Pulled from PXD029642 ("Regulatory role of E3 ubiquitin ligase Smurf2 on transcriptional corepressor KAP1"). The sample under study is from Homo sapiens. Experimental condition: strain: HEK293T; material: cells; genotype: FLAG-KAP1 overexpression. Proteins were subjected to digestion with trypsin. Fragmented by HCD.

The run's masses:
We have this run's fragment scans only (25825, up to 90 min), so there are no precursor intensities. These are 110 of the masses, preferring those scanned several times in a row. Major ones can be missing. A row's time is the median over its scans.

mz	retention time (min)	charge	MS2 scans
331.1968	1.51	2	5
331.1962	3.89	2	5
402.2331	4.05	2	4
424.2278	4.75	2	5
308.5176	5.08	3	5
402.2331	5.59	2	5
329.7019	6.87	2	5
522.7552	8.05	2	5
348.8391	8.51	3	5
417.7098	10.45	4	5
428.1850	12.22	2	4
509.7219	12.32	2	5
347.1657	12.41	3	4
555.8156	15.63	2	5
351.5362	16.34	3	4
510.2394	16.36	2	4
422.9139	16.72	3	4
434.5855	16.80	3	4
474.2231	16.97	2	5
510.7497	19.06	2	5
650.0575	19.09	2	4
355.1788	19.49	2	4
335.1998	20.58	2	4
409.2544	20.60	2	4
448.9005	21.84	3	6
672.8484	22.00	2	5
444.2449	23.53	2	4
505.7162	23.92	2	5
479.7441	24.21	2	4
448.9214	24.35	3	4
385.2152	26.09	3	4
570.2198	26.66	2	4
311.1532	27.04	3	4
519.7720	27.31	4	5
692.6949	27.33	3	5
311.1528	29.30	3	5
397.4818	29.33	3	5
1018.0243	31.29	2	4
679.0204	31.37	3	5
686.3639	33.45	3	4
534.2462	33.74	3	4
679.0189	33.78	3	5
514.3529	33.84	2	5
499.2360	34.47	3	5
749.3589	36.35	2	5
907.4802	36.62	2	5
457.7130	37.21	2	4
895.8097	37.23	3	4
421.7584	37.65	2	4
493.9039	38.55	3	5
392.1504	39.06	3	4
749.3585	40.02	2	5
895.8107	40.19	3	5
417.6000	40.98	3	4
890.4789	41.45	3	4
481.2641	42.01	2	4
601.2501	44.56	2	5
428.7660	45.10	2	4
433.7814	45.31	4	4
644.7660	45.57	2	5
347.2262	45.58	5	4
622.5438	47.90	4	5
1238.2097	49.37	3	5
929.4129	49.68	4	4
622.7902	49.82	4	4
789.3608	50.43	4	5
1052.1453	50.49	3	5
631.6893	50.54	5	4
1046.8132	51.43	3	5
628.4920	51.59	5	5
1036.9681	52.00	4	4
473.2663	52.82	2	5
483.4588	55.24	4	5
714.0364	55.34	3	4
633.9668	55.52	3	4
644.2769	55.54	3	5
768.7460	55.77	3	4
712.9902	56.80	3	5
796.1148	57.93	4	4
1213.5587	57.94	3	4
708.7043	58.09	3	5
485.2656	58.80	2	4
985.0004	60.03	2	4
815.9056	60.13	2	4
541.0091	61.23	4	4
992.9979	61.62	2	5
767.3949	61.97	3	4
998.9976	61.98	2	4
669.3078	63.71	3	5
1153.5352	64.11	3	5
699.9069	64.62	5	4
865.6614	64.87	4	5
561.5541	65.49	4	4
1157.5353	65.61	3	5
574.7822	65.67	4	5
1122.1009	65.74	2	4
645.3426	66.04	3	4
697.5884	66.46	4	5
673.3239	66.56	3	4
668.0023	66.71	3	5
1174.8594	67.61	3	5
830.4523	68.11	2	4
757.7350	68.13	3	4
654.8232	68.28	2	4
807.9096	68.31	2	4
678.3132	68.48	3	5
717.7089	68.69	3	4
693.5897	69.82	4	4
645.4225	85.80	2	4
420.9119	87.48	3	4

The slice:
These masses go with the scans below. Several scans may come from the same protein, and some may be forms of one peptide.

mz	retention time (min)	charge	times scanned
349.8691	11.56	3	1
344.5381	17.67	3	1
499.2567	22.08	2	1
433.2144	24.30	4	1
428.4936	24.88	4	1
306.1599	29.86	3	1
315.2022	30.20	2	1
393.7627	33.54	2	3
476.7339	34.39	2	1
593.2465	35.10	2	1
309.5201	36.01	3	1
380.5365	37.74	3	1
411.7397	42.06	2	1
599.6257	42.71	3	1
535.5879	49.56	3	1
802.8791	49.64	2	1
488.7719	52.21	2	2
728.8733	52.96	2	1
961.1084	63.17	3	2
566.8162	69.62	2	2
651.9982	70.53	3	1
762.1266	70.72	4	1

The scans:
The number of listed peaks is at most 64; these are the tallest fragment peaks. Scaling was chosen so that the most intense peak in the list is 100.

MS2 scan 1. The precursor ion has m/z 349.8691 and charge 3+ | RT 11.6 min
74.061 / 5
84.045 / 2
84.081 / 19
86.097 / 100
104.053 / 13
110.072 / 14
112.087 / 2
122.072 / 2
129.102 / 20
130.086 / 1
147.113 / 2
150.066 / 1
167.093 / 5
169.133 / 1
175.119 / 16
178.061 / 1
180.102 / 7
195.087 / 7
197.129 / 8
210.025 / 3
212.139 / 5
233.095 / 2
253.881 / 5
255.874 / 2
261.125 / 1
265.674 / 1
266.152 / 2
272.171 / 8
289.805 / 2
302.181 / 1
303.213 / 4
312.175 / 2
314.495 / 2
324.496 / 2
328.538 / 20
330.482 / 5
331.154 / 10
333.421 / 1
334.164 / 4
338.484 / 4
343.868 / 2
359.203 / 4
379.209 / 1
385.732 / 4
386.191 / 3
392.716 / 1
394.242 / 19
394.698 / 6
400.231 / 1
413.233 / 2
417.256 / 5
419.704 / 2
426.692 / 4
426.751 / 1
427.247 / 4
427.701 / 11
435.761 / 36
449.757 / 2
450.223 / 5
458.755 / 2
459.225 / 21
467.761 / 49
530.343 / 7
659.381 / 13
Fragment assignments:
y1++ 74.061
immonium K-NH3 84.081
immonium L/I 86.097
immonium M 104.053
immonium R-NH3 112.087
y1-H2O 129.102
y1-NH3 130.086
y1 147.113
b2-CH4SO 197.129
b2 261.125
y4++ 265.674
y8+++ 312.175
parent-CH4SO+++ 328.538
parent-H2O+++ 343.868
y7-NH3++ 385.732
y7++ 394.242
y3-NH3 400.231
y3 417.256
y8-CH4SO++ 435.761
y8-H2O++ 458.755
y8++ 467.761
y4 530.343
Candidate sequences:
* LM[+15.9949]GISIRNK (prob. 80%)
Protein: Thyroglobulin (TG, P01266), if the peptide is right

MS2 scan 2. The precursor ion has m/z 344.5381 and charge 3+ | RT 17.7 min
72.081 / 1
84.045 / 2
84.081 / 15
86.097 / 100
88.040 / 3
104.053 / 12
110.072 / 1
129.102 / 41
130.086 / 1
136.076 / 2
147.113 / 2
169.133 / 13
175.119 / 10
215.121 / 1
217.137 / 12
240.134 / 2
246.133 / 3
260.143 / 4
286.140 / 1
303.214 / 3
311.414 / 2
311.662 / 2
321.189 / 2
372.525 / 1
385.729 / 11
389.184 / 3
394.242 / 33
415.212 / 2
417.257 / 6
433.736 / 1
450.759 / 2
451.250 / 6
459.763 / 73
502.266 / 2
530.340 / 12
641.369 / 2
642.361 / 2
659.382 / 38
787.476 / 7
Fragment assignments:
immonium K-NH3 84.081
immonium L/I 86.097
immonium M 104.053
y1-H2O 129.102
y1-NH3 130.086
y1 147.113
a2 217.137
y7-NH3++ 385.729
internal-MGIS 389.184
y7++ 394.242
y3 417.257
y8-H2O++ 450.759
y8-NH3++ 451.250
y8++ 459.763
b5 502.266
y4 530.340
y7 787.476
Candidate sequences:
* LMGISIRNK (prob. 95%)
Protein: Thyroglobulin (TG, P01266)

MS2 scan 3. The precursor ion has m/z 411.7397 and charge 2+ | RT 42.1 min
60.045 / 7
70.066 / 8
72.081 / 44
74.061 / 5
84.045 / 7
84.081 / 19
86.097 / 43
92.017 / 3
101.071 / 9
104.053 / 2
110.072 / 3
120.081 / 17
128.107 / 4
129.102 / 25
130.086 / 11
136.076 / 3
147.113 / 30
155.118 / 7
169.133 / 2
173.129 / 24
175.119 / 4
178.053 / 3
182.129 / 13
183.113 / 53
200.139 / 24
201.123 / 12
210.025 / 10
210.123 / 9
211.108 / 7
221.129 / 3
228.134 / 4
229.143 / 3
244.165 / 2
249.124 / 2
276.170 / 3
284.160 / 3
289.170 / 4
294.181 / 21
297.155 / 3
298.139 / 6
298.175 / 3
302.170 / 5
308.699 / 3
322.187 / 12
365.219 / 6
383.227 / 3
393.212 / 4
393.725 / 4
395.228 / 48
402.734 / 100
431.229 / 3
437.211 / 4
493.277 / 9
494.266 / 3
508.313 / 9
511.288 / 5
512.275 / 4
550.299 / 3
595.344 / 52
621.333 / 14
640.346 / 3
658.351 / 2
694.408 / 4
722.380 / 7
Fragment assignments:
immonium S 60.045
immonium T 74.061
immonium K-NH3 84.081
immonium L/I 86.097
immonium F 120.081
y1-H2O 129.102
y1-NH3 130.086
y1 147.113
internal-SL-CO 173.129
internal-SL-H2O 183.113
a2 200.139
internal-SL 201.123
b2-H2O 210.123
b2-NH3 211.108
internal-TF-CO 221.129
b2 228.134
internal-TF 249.124
y2-H2O 276.170
internal-SLT-H2O 284.160
y5-H2O++ 289.170
y2 294.181
b3-H2O 297.155
b3-NH3 298.139
y5++ 298.175
internal-SLT 302.170
y3 395.228
parent-H2O++ 402.734
y4 508.313
b5-H2O 511.288
b5-NH3 512.275
y5 595.344
b6-H2O 658.351
Candidate sequences:
* INSLTFK (prob. 65%)
* QVSLTFK (prob. 15%)

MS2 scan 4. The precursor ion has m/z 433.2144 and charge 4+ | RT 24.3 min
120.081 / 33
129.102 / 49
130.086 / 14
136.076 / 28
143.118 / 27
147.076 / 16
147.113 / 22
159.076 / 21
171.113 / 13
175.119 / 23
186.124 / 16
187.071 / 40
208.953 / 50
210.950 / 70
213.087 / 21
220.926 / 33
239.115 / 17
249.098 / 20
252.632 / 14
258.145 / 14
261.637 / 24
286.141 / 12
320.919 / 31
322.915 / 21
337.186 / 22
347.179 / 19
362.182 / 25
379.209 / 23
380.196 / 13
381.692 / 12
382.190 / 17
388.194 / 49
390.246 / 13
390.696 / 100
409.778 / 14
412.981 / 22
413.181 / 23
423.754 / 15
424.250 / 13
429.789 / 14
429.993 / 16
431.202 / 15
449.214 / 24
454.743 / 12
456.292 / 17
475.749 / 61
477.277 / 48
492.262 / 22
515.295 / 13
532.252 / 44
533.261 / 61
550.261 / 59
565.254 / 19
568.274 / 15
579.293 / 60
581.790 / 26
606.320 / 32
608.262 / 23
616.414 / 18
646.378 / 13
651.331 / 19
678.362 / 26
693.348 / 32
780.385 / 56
Fragment assignments:
y1-H2O 129.102
y1-NH3 130.086
y1 147.113
internal-GLS 258.145
internal-STP 286.141
y6++ 347.179
b3-H2O 362.182
b3 380.196
y7-H2O++ 381.692
y11+++ 388.194
y3 390.246
y7++ 390.696
b4-H2O 449.214
y9++ 475.749
y4 477.277
y10++ 533.261
b5-H2O 550.261
b5 568.274
y11++ 581.790
y5 606.320
y6 693.348
y7 780.385
Candidate sequences:
* ELHSTPN[+0.9840]GLSSESSRK (prob. 99%)
Protein: BTB/POZ domain-containing protein KCTD17 (KCTD17, Q8N5Z5)

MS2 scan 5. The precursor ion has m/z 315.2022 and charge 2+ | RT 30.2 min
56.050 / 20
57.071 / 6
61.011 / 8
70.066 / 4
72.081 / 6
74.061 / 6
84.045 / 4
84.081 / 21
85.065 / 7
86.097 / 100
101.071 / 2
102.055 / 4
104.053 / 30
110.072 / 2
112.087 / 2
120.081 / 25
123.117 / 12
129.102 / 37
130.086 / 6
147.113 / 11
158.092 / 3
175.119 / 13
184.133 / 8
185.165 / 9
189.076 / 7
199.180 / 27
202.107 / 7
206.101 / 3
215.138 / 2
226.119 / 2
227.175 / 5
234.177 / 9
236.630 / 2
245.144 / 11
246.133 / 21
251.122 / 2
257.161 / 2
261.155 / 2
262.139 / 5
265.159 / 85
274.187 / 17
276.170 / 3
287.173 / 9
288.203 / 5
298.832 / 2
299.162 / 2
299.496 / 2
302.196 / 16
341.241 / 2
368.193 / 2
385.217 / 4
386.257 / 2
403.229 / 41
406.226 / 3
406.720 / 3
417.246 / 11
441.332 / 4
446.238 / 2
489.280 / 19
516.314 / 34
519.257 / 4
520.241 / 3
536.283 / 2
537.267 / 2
Fragment assignments:
immonium K-NH3 84.081
immonium L/I 86.097
y1-H2O 129.102
y1-NH3 130.086
y1 147.113
a2 199.180
b2 227.175
y3 261.155
y5 403.229
y6 516.314
Candidate sequences:
* ILAAGGK (prob. 50%)
Protein: TBC1 domain family member 31 (TBC1D31, Q96DN5), if the peptide is right

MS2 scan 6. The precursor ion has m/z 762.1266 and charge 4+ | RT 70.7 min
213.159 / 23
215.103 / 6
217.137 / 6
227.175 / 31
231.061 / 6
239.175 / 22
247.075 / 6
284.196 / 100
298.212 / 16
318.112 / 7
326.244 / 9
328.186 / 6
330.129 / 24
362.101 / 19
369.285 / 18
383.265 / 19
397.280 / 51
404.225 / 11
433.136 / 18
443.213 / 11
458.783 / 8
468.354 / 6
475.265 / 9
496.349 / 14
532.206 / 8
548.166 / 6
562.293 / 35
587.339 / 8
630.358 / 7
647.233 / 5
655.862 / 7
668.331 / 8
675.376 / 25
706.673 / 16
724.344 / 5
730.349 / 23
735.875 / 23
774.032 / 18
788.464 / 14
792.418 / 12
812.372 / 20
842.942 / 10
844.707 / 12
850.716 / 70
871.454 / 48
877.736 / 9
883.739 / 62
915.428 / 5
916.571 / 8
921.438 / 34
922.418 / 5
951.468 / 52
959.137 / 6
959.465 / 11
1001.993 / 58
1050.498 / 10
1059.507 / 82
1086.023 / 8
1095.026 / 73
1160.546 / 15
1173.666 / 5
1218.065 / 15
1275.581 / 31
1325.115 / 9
Fragment assignments:
internal-LV 213.159
internal-VD 215.103
internal-IL 227.175
internal-DD 231.061
internal-DM 247.075
b3 284.196
internal-AIL 298.212
internal-DMA 318.112
internal-ILV 326.244
internal-LVD 328.186
internal-VDD 330.129
internal-DDM 362.101
a4 369.285
b4 397.280
y4 404.225
internal-DDMA 433.136
internal-LVDD 443.213
y9++ 458.783
a5 468.354
y5 475.265
b5 496.349
y6 562.293
y12++ 587.339
y13++ 655.862
y19+++ 668.331
y7 675.376
y20+++ 706.673
y21+++ 730.349
y14++ 735.875
y22+++ 774.032
y8 788.464
y15++ 792.418
y23+++ 812.372
y16++ 842.942
y24+++ 850.716
y17++ 871.454
y25+++ 883.739
y26+++ 921.438
y18++ 951.468
y27+++ 959.137
y27+++ isotope 959.465
y19++ 1001.993
y20-H2O++ 1050.498
y20++ 1059.507
y21-H2O++ 1086.023
y21++ 1095.026
y22++ 1160.546
y12 1173.666
y23++ 1218.065
y24++ 1275.581
y25++ 1325.115
Candidate sequences:
* VAILVDDMADTC[+57.0215]GTIC[+57.0215]HAADKLLSAGATR (prob. 99%)
Protein: Ribose-phosphate pyrophosphokinase 1 (PRPS1, P60891)

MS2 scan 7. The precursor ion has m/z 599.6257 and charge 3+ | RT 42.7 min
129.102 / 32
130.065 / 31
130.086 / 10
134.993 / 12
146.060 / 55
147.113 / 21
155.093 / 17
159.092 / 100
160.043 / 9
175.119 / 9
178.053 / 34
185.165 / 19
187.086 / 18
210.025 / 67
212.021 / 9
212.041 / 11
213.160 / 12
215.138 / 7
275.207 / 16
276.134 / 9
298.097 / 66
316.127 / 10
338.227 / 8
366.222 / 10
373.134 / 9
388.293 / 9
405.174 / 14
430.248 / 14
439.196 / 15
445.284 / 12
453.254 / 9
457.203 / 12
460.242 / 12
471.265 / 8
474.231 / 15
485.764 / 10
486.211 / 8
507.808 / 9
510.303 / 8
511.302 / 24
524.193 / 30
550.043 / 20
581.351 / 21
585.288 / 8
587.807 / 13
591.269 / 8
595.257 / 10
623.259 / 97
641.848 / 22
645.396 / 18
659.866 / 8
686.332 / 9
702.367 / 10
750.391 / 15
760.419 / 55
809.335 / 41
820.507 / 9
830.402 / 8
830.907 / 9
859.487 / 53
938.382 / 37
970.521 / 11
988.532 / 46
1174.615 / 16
Fragment assignments:
y1-H2O 129.102
y1-NH3 130.086
y1 147.113
immonium W 159.092
y2 275.207
b2 298.097
internal-WE 316.127
internal-DEQ 373.134
y3 388.293
b6++ 405.174
y7++ 430.248
y8-H2O++ 485.764
b4 524.193
y9++ 587.807
b5 623.259
y5 645.396
y12++ 750.391
y6 760.419
b6 809.335
y13++ 830.402
y13++ isotope 830.907
y7 859.487
b7 938.382
y8-H2O 970.521
y8 988.532
y9 1174.615
Candidate sequences:
* HC[+57.0215]PEVWEVDEQIKK (prob. 99%)
Protein: Zinc finger protein 568 (ZNF568, Q3ZCX4)

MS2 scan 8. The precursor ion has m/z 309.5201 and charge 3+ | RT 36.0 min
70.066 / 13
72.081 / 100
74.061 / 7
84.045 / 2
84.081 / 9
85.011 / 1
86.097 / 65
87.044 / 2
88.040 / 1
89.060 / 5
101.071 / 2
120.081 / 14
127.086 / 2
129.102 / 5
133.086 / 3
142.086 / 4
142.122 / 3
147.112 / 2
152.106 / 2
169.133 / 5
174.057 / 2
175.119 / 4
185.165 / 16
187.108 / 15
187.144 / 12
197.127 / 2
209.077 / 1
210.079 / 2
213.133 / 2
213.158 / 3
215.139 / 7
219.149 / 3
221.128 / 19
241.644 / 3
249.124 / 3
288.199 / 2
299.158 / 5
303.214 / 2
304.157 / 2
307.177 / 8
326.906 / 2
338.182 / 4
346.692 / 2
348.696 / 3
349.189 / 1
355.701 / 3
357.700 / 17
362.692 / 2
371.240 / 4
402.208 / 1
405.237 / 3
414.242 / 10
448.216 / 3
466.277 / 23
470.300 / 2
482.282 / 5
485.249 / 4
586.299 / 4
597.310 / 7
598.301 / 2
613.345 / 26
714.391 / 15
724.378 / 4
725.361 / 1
Fragment assignments:
immonium V 72.081
y1++ 74.061
immonium K-NH3 84.081
immonium L/I 86.097
immonium F 120.081
y1-H2O 129.102
y1 147.112
a2 185.165
internal-LT-CO 187.144
internal-LT-H2O 197.127
b2 213.158
internal-LT 215.139
internal-TF-CO 221.128
internal-TF 249.124
y2 303.214
y4++ 307.177
y5-H2O++ 348.696
y5-NH3++ 349.189
y5++ 357.700
y6-H2O++ 405.237
y6++ 414.242
y3 466.277
y4 613.345
y5 714.391
Candidate sequences:
* VLTFYRK (prob. 99%)
Protein: Heat shock 70 kDa protein 4 (HSPA4, P34932)

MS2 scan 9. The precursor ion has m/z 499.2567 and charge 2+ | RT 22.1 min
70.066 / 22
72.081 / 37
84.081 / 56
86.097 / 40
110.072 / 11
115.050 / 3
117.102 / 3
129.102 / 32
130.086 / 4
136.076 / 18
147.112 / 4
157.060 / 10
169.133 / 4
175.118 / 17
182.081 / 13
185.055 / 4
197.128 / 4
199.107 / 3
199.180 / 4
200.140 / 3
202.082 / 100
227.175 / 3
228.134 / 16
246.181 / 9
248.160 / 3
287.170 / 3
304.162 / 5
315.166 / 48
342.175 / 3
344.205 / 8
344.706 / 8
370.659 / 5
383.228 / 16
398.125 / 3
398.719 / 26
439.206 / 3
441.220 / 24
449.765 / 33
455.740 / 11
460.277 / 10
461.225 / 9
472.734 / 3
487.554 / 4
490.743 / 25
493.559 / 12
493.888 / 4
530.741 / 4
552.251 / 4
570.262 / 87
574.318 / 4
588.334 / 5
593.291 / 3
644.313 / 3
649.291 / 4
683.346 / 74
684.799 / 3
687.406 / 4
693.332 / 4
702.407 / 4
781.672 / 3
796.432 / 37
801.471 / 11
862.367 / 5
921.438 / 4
Fragment assignments:
immonium L/I 86.097
immonium H 110.072
y1 175.118
b2-NH3 185.055
internal-LI-CO 199.180
internal-NL-CO 200.140
b2 202.082
internal-LI 227.175
internal-NL 228.134
a3 287.170
y2 304.162
b3 315.166
y5++ 342.175
y6++ 398.719
y3 441.220
y7++ 455.740
parent-NH3++ 490.743
y4-H2O 552.251
y4 570.262
y5 683.346
y6 796.432
Candidate sequences:
* SNLIEHER (prob. 99%)
Protein: Zinc finger protein 568 (ZNF568, Q3ZCX4)

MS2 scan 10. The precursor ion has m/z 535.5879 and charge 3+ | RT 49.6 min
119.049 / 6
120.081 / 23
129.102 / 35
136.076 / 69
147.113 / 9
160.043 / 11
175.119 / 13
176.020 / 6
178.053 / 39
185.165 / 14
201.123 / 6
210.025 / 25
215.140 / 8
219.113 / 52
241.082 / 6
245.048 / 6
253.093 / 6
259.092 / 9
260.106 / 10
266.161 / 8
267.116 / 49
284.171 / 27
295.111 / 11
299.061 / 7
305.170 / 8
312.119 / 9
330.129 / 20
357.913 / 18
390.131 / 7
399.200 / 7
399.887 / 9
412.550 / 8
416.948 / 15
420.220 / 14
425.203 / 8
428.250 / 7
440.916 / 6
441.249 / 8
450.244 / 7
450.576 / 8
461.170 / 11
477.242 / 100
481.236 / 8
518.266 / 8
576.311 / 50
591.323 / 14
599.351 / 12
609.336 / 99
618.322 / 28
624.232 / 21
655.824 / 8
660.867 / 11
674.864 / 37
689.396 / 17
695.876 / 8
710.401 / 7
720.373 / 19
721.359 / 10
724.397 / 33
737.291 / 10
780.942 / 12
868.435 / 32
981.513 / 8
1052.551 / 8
Fragment assignments:
y1-H2O 129.102
immonium Y 136.076
y1 147.113
y2-H2O 266.161
a2 267.116
y2 284.171
b2 295.111
y5++ 305.170
internal-EEA-H2O 312.119
internal-EEA 330.129
internal-MEE 390.131
y3 399.200
internal-MEEA 461.170
y9-NH3++ 518.266
y5-H2O 591.323
y5 609.336
b5 624.232
y11++ 655.824
y6-NH3 720.373
y7 868.435
y8 981.513
y9 1052.551
Candidate sequences:
* YMEEAIMQPLDHK (prob. 99%)
Protein: 6-pyruvoyl tetrahydrobiopterin synthase (PTS, Q03393)
Likely interfering peptide: DAKLDKAQIHDLVLVGGSTR, 4+, precursor 534.80. Ions: y1 175.119, y4 420.220, b4 428.250, y5 477.242, y6 576.311, y7 689.396

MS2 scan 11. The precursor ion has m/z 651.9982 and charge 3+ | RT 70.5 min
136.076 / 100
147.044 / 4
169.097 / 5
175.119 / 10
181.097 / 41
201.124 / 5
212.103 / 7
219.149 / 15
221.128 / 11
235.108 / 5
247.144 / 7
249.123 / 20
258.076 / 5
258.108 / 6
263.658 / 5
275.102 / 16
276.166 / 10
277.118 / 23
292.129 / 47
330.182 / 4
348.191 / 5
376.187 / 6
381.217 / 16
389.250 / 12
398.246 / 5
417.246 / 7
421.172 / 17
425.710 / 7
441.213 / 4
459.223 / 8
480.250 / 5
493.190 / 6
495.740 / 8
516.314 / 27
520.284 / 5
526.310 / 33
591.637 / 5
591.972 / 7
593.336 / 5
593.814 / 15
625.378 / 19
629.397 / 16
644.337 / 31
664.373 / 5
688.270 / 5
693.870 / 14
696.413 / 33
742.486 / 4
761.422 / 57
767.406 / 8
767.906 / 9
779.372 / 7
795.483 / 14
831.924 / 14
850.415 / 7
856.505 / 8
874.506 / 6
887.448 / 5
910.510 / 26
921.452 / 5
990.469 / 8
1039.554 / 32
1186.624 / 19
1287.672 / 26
Fragment assignments:
immonium Y 136.076
y1 175.119
internal-VT 201.124
internal-FV-CO 219.149
internal-TF-CO 221.128
internal-FV 247.144
internal-TF 249.123
internal-QE 258.108
y4++ 263.658
b2-NH3 275.102
y2 276.166
internal-EF 277.118
b2 292.129
internal-FVT-H2O 330.182
internal-FVT 348.191
internal-EFV 376.187
y3 389.250
y7++ 398.246
b3 421.172
internal-TFED 493.190
y9++ 520.284
y4 526.310
y10++ 593.814
y5 625.378
y11++ 644.337
y12++ 693.870
y6 696.413
y13++ 767.406
y13++ isotope 767.906
y7 795.483
y14++ 831.924
y15-NH3++ 887.448
y8 910.510
y9 1039.554
y10 1186.624
y11 1287.672
Candidate sequences:
* YQEFVTFEDVAVHLTR (prob. 99%)
Protein: Isoform 2 of Zinc finger protein 655 (ZNF655, Q8N720-2)

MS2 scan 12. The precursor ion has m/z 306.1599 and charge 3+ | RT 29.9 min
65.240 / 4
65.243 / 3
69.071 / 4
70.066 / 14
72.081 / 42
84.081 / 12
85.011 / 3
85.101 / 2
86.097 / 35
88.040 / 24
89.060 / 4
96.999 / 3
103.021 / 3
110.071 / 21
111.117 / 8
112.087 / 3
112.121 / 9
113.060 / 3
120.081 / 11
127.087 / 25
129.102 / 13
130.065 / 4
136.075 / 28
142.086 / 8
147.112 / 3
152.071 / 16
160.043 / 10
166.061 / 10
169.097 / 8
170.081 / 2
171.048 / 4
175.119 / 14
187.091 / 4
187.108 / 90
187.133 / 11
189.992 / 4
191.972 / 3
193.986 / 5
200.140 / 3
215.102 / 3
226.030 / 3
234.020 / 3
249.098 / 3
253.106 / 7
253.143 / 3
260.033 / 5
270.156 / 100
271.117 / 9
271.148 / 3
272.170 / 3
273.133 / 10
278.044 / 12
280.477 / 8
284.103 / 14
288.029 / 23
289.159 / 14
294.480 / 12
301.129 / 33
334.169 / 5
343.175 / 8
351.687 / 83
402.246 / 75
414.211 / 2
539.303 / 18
Fragment assignments:
immonium V 72.081
immonium L/I 86.097
a1 88.040
immonium H 110.071
immonium R-NH3 112.087
immonium Y 136.075
y1 175.119
a2 187.108
b2 215.102
y4++ 270.156
y2-H2O 271.148
internal-YH-CO 273.133
y2 289.159
internal-YH 301.129
y5-NH3++ 343.175
y5++ 351.687
y3 402.246
internal-YHL 414.211
y4 539.303
Candidate sequences:
* DVYHLNR (prob. 98%)
Protein: Myc-associated zinc finger protein (MAZ, P56270) (or a close relative)

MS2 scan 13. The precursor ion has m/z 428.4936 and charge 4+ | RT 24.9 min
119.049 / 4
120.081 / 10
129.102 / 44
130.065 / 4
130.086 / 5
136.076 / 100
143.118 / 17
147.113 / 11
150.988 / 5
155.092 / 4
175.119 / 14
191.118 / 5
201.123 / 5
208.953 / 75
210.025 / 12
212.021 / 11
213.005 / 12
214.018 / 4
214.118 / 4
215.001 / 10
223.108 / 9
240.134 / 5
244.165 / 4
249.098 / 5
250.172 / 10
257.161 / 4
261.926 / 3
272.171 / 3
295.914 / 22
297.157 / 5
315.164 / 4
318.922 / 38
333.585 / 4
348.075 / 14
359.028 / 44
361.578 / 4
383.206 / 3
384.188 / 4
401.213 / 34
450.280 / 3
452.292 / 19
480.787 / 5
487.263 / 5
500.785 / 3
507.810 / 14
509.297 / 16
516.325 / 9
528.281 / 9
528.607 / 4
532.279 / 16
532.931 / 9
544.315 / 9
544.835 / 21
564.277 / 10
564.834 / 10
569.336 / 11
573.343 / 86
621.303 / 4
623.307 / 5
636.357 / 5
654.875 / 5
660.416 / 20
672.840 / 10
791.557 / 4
Fragment assignments: no assignments
Candidate sequences: unidentified

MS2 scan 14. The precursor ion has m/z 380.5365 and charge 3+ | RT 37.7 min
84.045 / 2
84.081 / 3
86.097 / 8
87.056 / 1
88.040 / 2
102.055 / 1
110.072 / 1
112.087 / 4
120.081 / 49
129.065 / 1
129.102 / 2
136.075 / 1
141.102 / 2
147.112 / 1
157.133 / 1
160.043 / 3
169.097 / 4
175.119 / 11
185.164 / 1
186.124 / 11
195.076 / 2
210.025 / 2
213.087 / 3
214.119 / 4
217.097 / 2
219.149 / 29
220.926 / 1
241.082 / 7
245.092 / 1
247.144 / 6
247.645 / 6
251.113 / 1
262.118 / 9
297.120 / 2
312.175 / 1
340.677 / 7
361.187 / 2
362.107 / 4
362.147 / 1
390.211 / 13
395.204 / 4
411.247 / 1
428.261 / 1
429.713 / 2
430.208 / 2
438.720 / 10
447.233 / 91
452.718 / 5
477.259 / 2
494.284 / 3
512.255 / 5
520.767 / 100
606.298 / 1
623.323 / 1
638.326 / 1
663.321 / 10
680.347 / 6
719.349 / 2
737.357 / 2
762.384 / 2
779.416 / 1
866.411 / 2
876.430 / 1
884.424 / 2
Fragment assignments:
immonium E-H2O 84.045
immonium N 87.056
immonium E 102.055
immonium R-NH3 112.087
immonium F 120.081
immonium Y 136.075
y1 175.119
internal-NV-CO 186.124
internal-NV 214.119
a2 219.149
b2 247.144
y3++ 247.645
internal-FN 262.118
y5++ 340.677
b3 361.187
y6++ 390.211
y7-NH3++ 438.720
y7++ 447.233
y3-NH3 477.259
y3 494.284
y8-NH3++ 512.255
y8++ 520.767
y4-NH3 606.298
y4 623.323
y5-NH3 663.321
y5 680.347
y6-NH3 762.384
y6 779.416
y7-NH3 876.430
Candidate sequences:
* VFNVGEYRR (prob. 99%)
Protein: 6-phosphofructo-2-kinase/fructose-2,6-bisphosphatase 3 (PFKFB3, Q16875)

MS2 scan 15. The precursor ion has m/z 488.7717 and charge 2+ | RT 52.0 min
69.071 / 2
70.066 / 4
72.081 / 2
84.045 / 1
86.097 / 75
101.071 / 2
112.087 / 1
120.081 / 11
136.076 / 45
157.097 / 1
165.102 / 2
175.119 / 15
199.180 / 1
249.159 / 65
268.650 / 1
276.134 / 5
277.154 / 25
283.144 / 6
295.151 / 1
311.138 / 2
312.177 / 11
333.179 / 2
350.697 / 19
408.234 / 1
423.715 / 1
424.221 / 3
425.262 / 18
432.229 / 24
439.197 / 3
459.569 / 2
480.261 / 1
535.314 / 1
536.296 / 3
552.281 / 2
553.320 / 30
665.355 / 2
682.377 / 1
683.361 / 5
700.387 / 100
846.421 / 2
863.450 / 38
Fragment assignments:
immonium Q-NH3 84.045
immonium L/I 86.097
immonium Q 101.071
immonium R-NH3 112.087
immonium F 120.081
immonium Y 136.076
y1 175.119
a2 249.159
y4-NH3++ 268.650
internal-FQ 276.134
b2 277.154
internal-YF-CO 283.144
y2-NH3 295.151
internal-YF 311.138
y2 312.177
y5++ 350.697
y3-NH3 408.234
y6-NH3++ 423.715
b3 424.221
y3 425.262
y6++ 432.229
internal-YFQ 439.197
parent-NH3++ 480.261
y4-NH3 536.296
b4 552.281
y4 553.320
y5-NH3 683.361
y5 700.387
y6-NH3 846.421
y6 863.450
Candidate sequences:
* IYFQLHR (prob. 65%)
* YIFQLHR (prob. 10%)
These differ by one swap of neighbours.

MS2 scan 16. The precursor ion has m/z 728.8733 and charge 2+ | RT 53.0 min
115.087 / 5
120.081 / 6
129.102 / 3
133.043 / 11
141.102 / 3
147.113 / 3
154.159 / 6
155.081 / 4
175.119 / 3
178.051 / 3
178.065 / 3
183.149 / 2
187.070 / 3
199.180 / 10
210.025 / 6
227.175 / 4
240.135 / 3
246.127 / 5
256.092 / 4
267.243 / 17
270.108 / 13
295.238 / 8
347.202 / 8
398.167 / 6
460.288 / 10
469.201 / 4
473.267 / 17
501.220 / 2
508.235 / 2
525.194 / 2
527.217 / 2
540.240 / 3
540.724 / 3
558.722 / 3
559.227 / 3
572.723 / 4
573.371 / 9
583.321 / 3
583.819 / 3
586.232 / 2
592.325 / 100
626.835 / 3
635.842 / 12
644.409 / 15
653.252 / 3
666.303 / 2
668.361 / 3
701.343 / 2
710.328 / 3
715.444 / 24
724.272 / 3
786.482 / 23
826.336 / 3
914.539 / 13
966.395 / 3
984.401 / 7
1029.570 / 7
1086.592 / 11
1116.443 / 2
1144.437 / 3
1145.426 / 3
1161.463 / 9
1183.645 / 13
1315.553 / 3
Fragment assignments:
internal-PG 155.081
y1 175.119
b2 187.070
internal-LL-CO 199.180
internal-LL 227.175
b3-H2O 256.092
internal-PGD 270.108
y3 347.202
internal-PGDQ 398.167
y4 460.288
internal-PGDQA 469.201
b6-H2O 525.194
internal-PGDQAA 540.240
y5 573.371
y12-H2O++ 583.321
y12-NH3++ 583.819
y12++ 592.325
y13-H2O++ 626.835
y13++ 635.842
y6 644.409
b7-H2O 653.252
y7 715.444
y8 786.482
y9 914.539
y10 1029.570
y11 1086.592
y12 1183.645
Candidate sequences:
* EGSPGDQAAALLTAR (prob. 99%)
Protein: Isoform 2 of Zinc finger protein 655 (ZNF655, Q8N720-2)

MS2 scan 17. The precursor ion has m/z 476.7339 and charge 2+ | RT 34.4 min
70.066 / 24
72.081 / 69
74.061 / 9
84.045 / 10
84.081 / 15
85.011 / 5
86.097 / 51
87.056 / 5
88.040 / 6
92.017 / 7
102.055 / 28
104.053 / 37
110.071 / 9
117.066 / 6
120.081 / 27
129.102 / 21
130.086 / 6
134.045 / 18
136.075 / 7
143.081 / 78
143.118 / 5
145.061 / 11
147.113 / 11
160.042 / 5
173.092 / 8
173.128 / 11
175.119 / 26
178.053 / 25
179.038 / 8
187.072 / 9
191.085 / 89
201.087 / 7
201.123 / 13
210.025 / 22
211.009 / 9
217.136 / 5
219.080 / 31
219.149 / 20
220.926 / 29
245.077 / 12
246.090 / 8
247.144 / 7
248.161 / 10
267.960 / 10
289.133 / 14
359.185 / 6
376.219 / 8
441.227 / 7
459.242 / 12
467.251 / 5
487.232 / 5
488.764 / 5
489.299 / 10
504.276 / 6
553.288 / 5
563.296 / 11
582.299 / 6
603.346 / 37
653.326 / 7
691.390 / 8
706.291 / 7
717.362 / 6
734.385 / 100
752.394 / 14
Fragment assignments:
immonium T 74.061
immonium Q-NH3 84.045
immonium K-NH3 84.081
immonium L/I 86.097
immonium N 87.056
immonium M 104.053
y1-H2O 129.102
y1-NH3 130.086
y1 147.113
a2 191.085
b2 219.080
y2 248.161
y3 376.219
internal-MNLQ 487.232
y4 489.299
y5 603.346
y6-NH3 717.362
y6 734.385
Candidate sequences:
* SMMNLQTK (prob. 99%)
Protein: DNA topoisomerase 1 (TOP1, P11387)

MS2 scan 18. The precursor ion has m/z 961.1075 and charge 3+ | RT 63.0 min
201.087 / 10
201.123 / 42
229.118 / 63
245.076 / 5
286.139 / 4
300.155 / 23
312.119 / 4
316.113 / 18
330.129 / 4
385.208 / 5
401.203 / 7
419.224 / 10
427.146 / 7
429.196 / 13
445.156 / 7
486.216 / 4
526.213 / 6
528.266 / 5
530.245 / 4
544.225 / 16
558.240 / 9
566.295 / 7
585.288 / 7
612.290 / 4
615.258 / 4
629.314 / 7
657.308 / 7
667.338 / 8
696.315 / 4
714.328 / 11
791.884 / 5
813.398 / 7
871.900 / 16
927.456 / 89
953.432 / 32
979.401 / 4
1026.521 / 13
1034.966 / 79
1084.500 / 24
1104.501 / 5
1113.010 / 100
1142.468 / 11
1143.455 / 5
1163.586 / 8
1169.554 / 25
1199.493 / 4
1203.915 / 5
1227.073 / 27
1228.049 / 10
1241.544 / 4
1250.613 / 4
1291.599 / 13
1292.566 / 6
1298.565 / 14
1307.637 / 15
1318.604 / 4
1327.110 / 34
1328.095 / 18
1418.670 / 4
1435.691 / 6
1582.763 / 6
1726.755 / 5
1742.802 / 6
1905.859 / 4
Fragment assignments:
internal-EA 201.087
a2 201.123
b2 229.118
internal-ED 245.076
b3 300.155
internal-EAE-H2O 312.119
internal-AED 316.113
internal-EAE 330.129
a4 401.203
y5 419.224
b4 429.196
internal-EAED 445.156
internal-N[+0.9840]LQE 486.216
b5-H2O 526.213
b5 544.225
y6 566.295
y11++ 585.288
y7 667.338
y9 927.456
y21++ 1169.554
y22++ 1227.073
y23++ 1291.599
y24-NH3++ 1318.604
y24++ 1327.110
Candidate sequences:
* VEAEDVGVYYC[+57.0215]AN[+0.9840]LQELPYTFGGGTK (prob. 55%)
* VEAEDVGVYYC[+57.0215]ANLQ[+0.9840]ELPYTFGGGTK (prob. 25%)
Localization is not certain.

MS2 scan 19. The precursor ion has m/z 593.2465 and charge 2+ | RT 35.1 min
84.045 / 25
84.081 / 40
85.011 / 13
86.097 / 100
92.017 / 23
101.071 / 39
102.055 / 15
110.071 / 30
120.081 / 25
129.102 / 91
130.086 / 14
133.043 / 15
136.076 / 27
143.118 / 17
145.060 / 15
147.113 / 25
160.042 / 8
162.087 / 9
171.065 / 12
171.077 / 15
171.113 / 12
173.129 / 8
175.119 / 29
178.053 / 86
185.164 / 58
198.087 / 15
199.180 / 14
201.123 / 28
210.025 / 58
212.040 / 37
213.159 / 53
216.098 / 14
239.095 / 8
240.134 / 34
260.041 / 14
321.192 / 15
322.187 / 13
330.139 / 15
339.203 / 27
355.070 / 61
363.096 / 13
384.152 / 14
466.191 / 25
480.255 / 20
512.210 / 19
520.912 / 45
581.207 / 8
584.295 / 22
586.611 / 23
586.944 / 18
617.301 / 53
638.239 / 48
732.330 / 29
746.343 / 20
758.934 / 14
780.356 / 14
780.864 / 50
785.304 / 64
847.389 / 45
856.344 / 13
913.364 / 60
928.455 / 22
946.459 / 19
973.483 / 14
Fragment assignments:
immonium E-H2O 84.045
immonium L/I 86.097
immonium E 102.055
immonium F 120.081
a1 133.043
y1 175.119
y2 322.187
b3 363.096
Candidate sequences:
* C[+57.0215]SDLEGSDFR (prob. 90%)
Protein: Zinc finger protein 565 (ZNF565, Q8N9K5)

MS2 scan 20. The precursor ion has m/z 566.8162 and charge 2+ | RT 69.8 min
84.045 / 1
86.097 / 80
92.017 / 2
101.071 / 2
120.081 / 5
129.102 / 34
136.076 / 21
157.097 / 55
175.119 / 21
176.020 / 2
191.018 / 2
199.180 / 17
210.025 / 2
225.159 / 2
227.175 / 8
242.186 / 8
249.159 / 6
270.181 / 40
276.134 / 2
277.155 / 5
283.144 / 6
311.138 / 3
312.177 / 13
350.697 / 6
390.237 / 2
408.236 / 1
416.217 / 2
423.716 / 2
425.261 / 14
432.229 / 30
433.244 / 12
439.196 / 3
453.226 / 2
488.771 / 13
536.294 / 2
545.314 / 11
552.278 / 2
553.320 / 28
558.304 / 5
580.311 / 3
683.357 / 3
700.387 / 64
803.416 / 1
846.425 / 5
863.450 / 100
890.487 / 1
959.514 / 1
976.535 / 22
Fragment assignments:
immonium Q-NH3 84.045
immonium L/I 86.097
immonium Q 101.071
immonium F 120.081
immonium Y 136.076
y1 175.119
internal-YI-CO 249.159
internal-FQ 276.134
internal-YI 277.155
y2 312.177
y5++ 350.697
y3-NH3 408.236
y3 425.261
y7++ 488.771
y4-NH3 536.294
internal-YIFQ 552.278
y4 553.320
parent-NH3++ 558.304
y5-NH3 683.357
y5 700.387
y7-NH3 959.514
y7 976.535
Candidate sequences:
* RYIFQLHR (prob. 80%)
* RIYFQLHR (prob. 5%)
These differ by one swap of neighbours.
Protein: Kyphoscoliosis peptidase (KY, Q8NBH2), if the peptide is right

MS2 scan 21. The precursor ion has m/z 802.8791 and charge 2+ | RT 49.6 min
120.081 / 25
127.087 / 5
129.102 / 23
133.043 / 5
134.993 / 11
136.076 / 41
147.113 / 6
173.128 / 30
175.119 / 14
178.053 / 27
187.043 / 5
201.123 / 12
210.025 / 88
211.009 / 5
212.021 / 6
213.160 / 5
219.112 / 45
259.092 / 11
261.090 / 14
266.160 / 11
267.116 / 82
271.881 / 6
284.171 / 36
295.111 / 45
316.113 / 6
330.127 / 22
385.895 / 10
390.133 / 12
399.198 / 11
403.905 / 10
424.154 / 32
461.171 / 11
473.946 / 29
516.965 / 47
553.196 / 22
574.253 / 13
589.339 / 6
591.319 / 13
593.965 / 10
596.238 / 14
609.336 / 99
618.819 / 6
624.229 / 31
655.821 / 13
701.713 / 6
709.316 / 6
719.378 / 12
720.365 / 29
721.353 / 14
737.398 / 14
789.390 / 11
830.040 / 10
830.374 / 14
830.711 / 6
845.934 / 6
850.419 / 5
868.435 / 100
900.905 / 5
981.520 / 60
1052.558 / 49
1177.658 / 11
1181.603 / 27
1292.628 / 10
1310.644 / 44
Same neutral mass as scan 10, at another charge and at about the same time. The peaks in common include scan 10's y1, y2, y3, y5, y7, y8, y9 and y11++.
Fragment assignments:
y1-H2O 129.102
immonium Y 136.076
y1 147.113
internal-EE 259.092
internal-ME 261.090
y2-H2O 266.160
a2 267.116
y2 284.171
b2 295.111
internal-EEA 330.127
internal-MEE 390.133
y3 399.198
b3 424.154
internal-MEEA 461.171
b4 553.196
y5-H2O 591.319
a5 596.238
y5 609.336
b5 624.229
y11++ 655.821
y6-H2O 719.378
y6-NH3 720.365
y12++ 721.353
y6 737.398
y7-H2O 850.419
y7 868.435
y8 981.520
y9 1052.558
y10 1181.603
y11-H2O 1292.628
y11 1310.644
Candidate sequences:
* YMEEAIMQPLDHK (prob. 99%)
Protein: 6-pyruvoyl tetrahydrobiopterin synthase (PTS, Q03393)

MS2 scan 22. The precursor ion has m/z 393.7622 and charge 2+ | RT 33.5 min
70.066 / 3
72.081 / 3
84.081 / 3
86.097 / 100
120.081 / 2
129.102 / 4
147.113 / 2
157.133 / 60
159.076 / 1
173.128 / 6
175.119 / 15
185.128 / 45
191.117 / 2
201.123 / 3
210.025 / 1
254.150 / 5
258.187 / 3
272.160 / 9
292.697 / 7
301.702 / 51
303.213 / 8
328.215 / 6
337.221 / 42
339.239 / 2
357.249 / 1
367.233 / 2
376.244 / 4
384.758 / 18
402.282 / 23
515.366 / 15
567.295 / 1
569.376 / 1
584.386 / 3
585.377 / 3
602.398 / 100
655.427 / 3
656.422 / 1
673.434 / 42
Fragment assignments:
immonium V 72.081
immonium K-NH3 84.081
immonium L/I 86.097
y1-H2O 129.102
y1 147.113
a2 157.133
internal-AS 159.076
internal-SL-CO 173.128
b2 185.128
internal-SL 201.123
b3-H2O 254.150
y4++ 258.187
b3 272.160
y5-H2O++ 292.697
y5++ 301.702
y2 303.213
y6-H2O++ 328.215
y6++ 337.221
b4-H2O 367.233
parent-H2O++ 384.758
y3 402.282
y4 515.366
y5-H2O 584.386
y5-NH3 585.377
y5 602.398
y6-H2O 655.427
y6 673.434
Candidate sequences:
* IASLVRK (prob. 99%)
Protein: Uncharacterized protein C4orf50 (C4orf50, Q6ZRC1)

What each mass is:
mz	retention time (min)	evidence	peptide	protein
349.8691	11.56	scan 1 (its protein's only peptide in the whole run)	LM[+15.9949]GISIRNK (uncertain)	TG, if the peptide is right (rests on one peptide)
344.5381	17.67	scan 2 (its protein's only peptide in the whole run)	LMGISIRNK	TG (rests on one peptide)
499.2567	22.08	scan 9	SNLIEHER	ZNF568
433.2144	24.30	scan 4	ELHSTPN[+0.9840]GLSSESSRK	KCTD17
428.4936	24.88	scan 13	no label	-
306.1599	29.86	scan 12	DVYHLNR	MAZ (or a close relative)
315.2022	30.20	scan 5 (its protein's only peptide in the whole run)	ILAAGGK (only a guess)	TBC1D31, if the peptide is right (rests on one peptide)
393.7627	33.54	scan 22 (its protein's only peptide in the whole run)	IASLVRK	C4orf50 (rests on one peptide)
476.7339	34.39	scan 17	SMMNLQTK	TOP1
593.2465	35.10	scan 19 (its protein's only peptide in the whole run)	C[+57.0215]SDLEGSDFR	ZNF565 (rests on one peptide)
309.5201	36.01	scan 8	VLTFYRK	HSPA4
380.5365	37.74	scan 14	VFNVGEYRR	PFKFB3
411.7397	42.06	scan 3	INSLTFK (uncertain)	-
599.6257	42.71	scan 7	HC[+57.0215]PEVWEVDEQIKK	ZNF568
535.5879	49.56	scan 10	YMEEAIMQPLDHK	PTS
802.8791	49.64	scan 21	YMEEAIMQPLDHK	PTS
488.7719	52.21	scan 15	IYFQLHR (uncertain)	-
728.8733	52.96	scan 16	EGSPGDQAAALLTAR	ZNF655
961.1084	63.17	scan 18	VEAEDVGVYYC[+57.0215]AN[+0.9840]LQELPYTFGGGTK (site uncertain)	-
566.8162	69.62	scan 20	RYIFQLHR (uncertain)	KY, if the peptide is right
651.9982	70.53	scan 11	YQEFVTFEDVAVHLTR	ZNF655
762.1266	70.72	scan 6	VAILVDDMADTC[+57.0215]GTIC[+57.0215]HAADKLLSAGATR	PRPS1

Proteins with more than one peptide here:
- Scans 7 and 9: 2 peptides of Zinc finger protein 568 (ZNF568, Q3ZCX4). These scans cover residues 117-130 and 319-326 of its 644 residues.
- Scans 11 and 16: 2 peptides of Isoform 2 of Zinc finger protein 655 (ZNF655, Q8N720-2). These scans cover residues 58-88 of its 181 residues.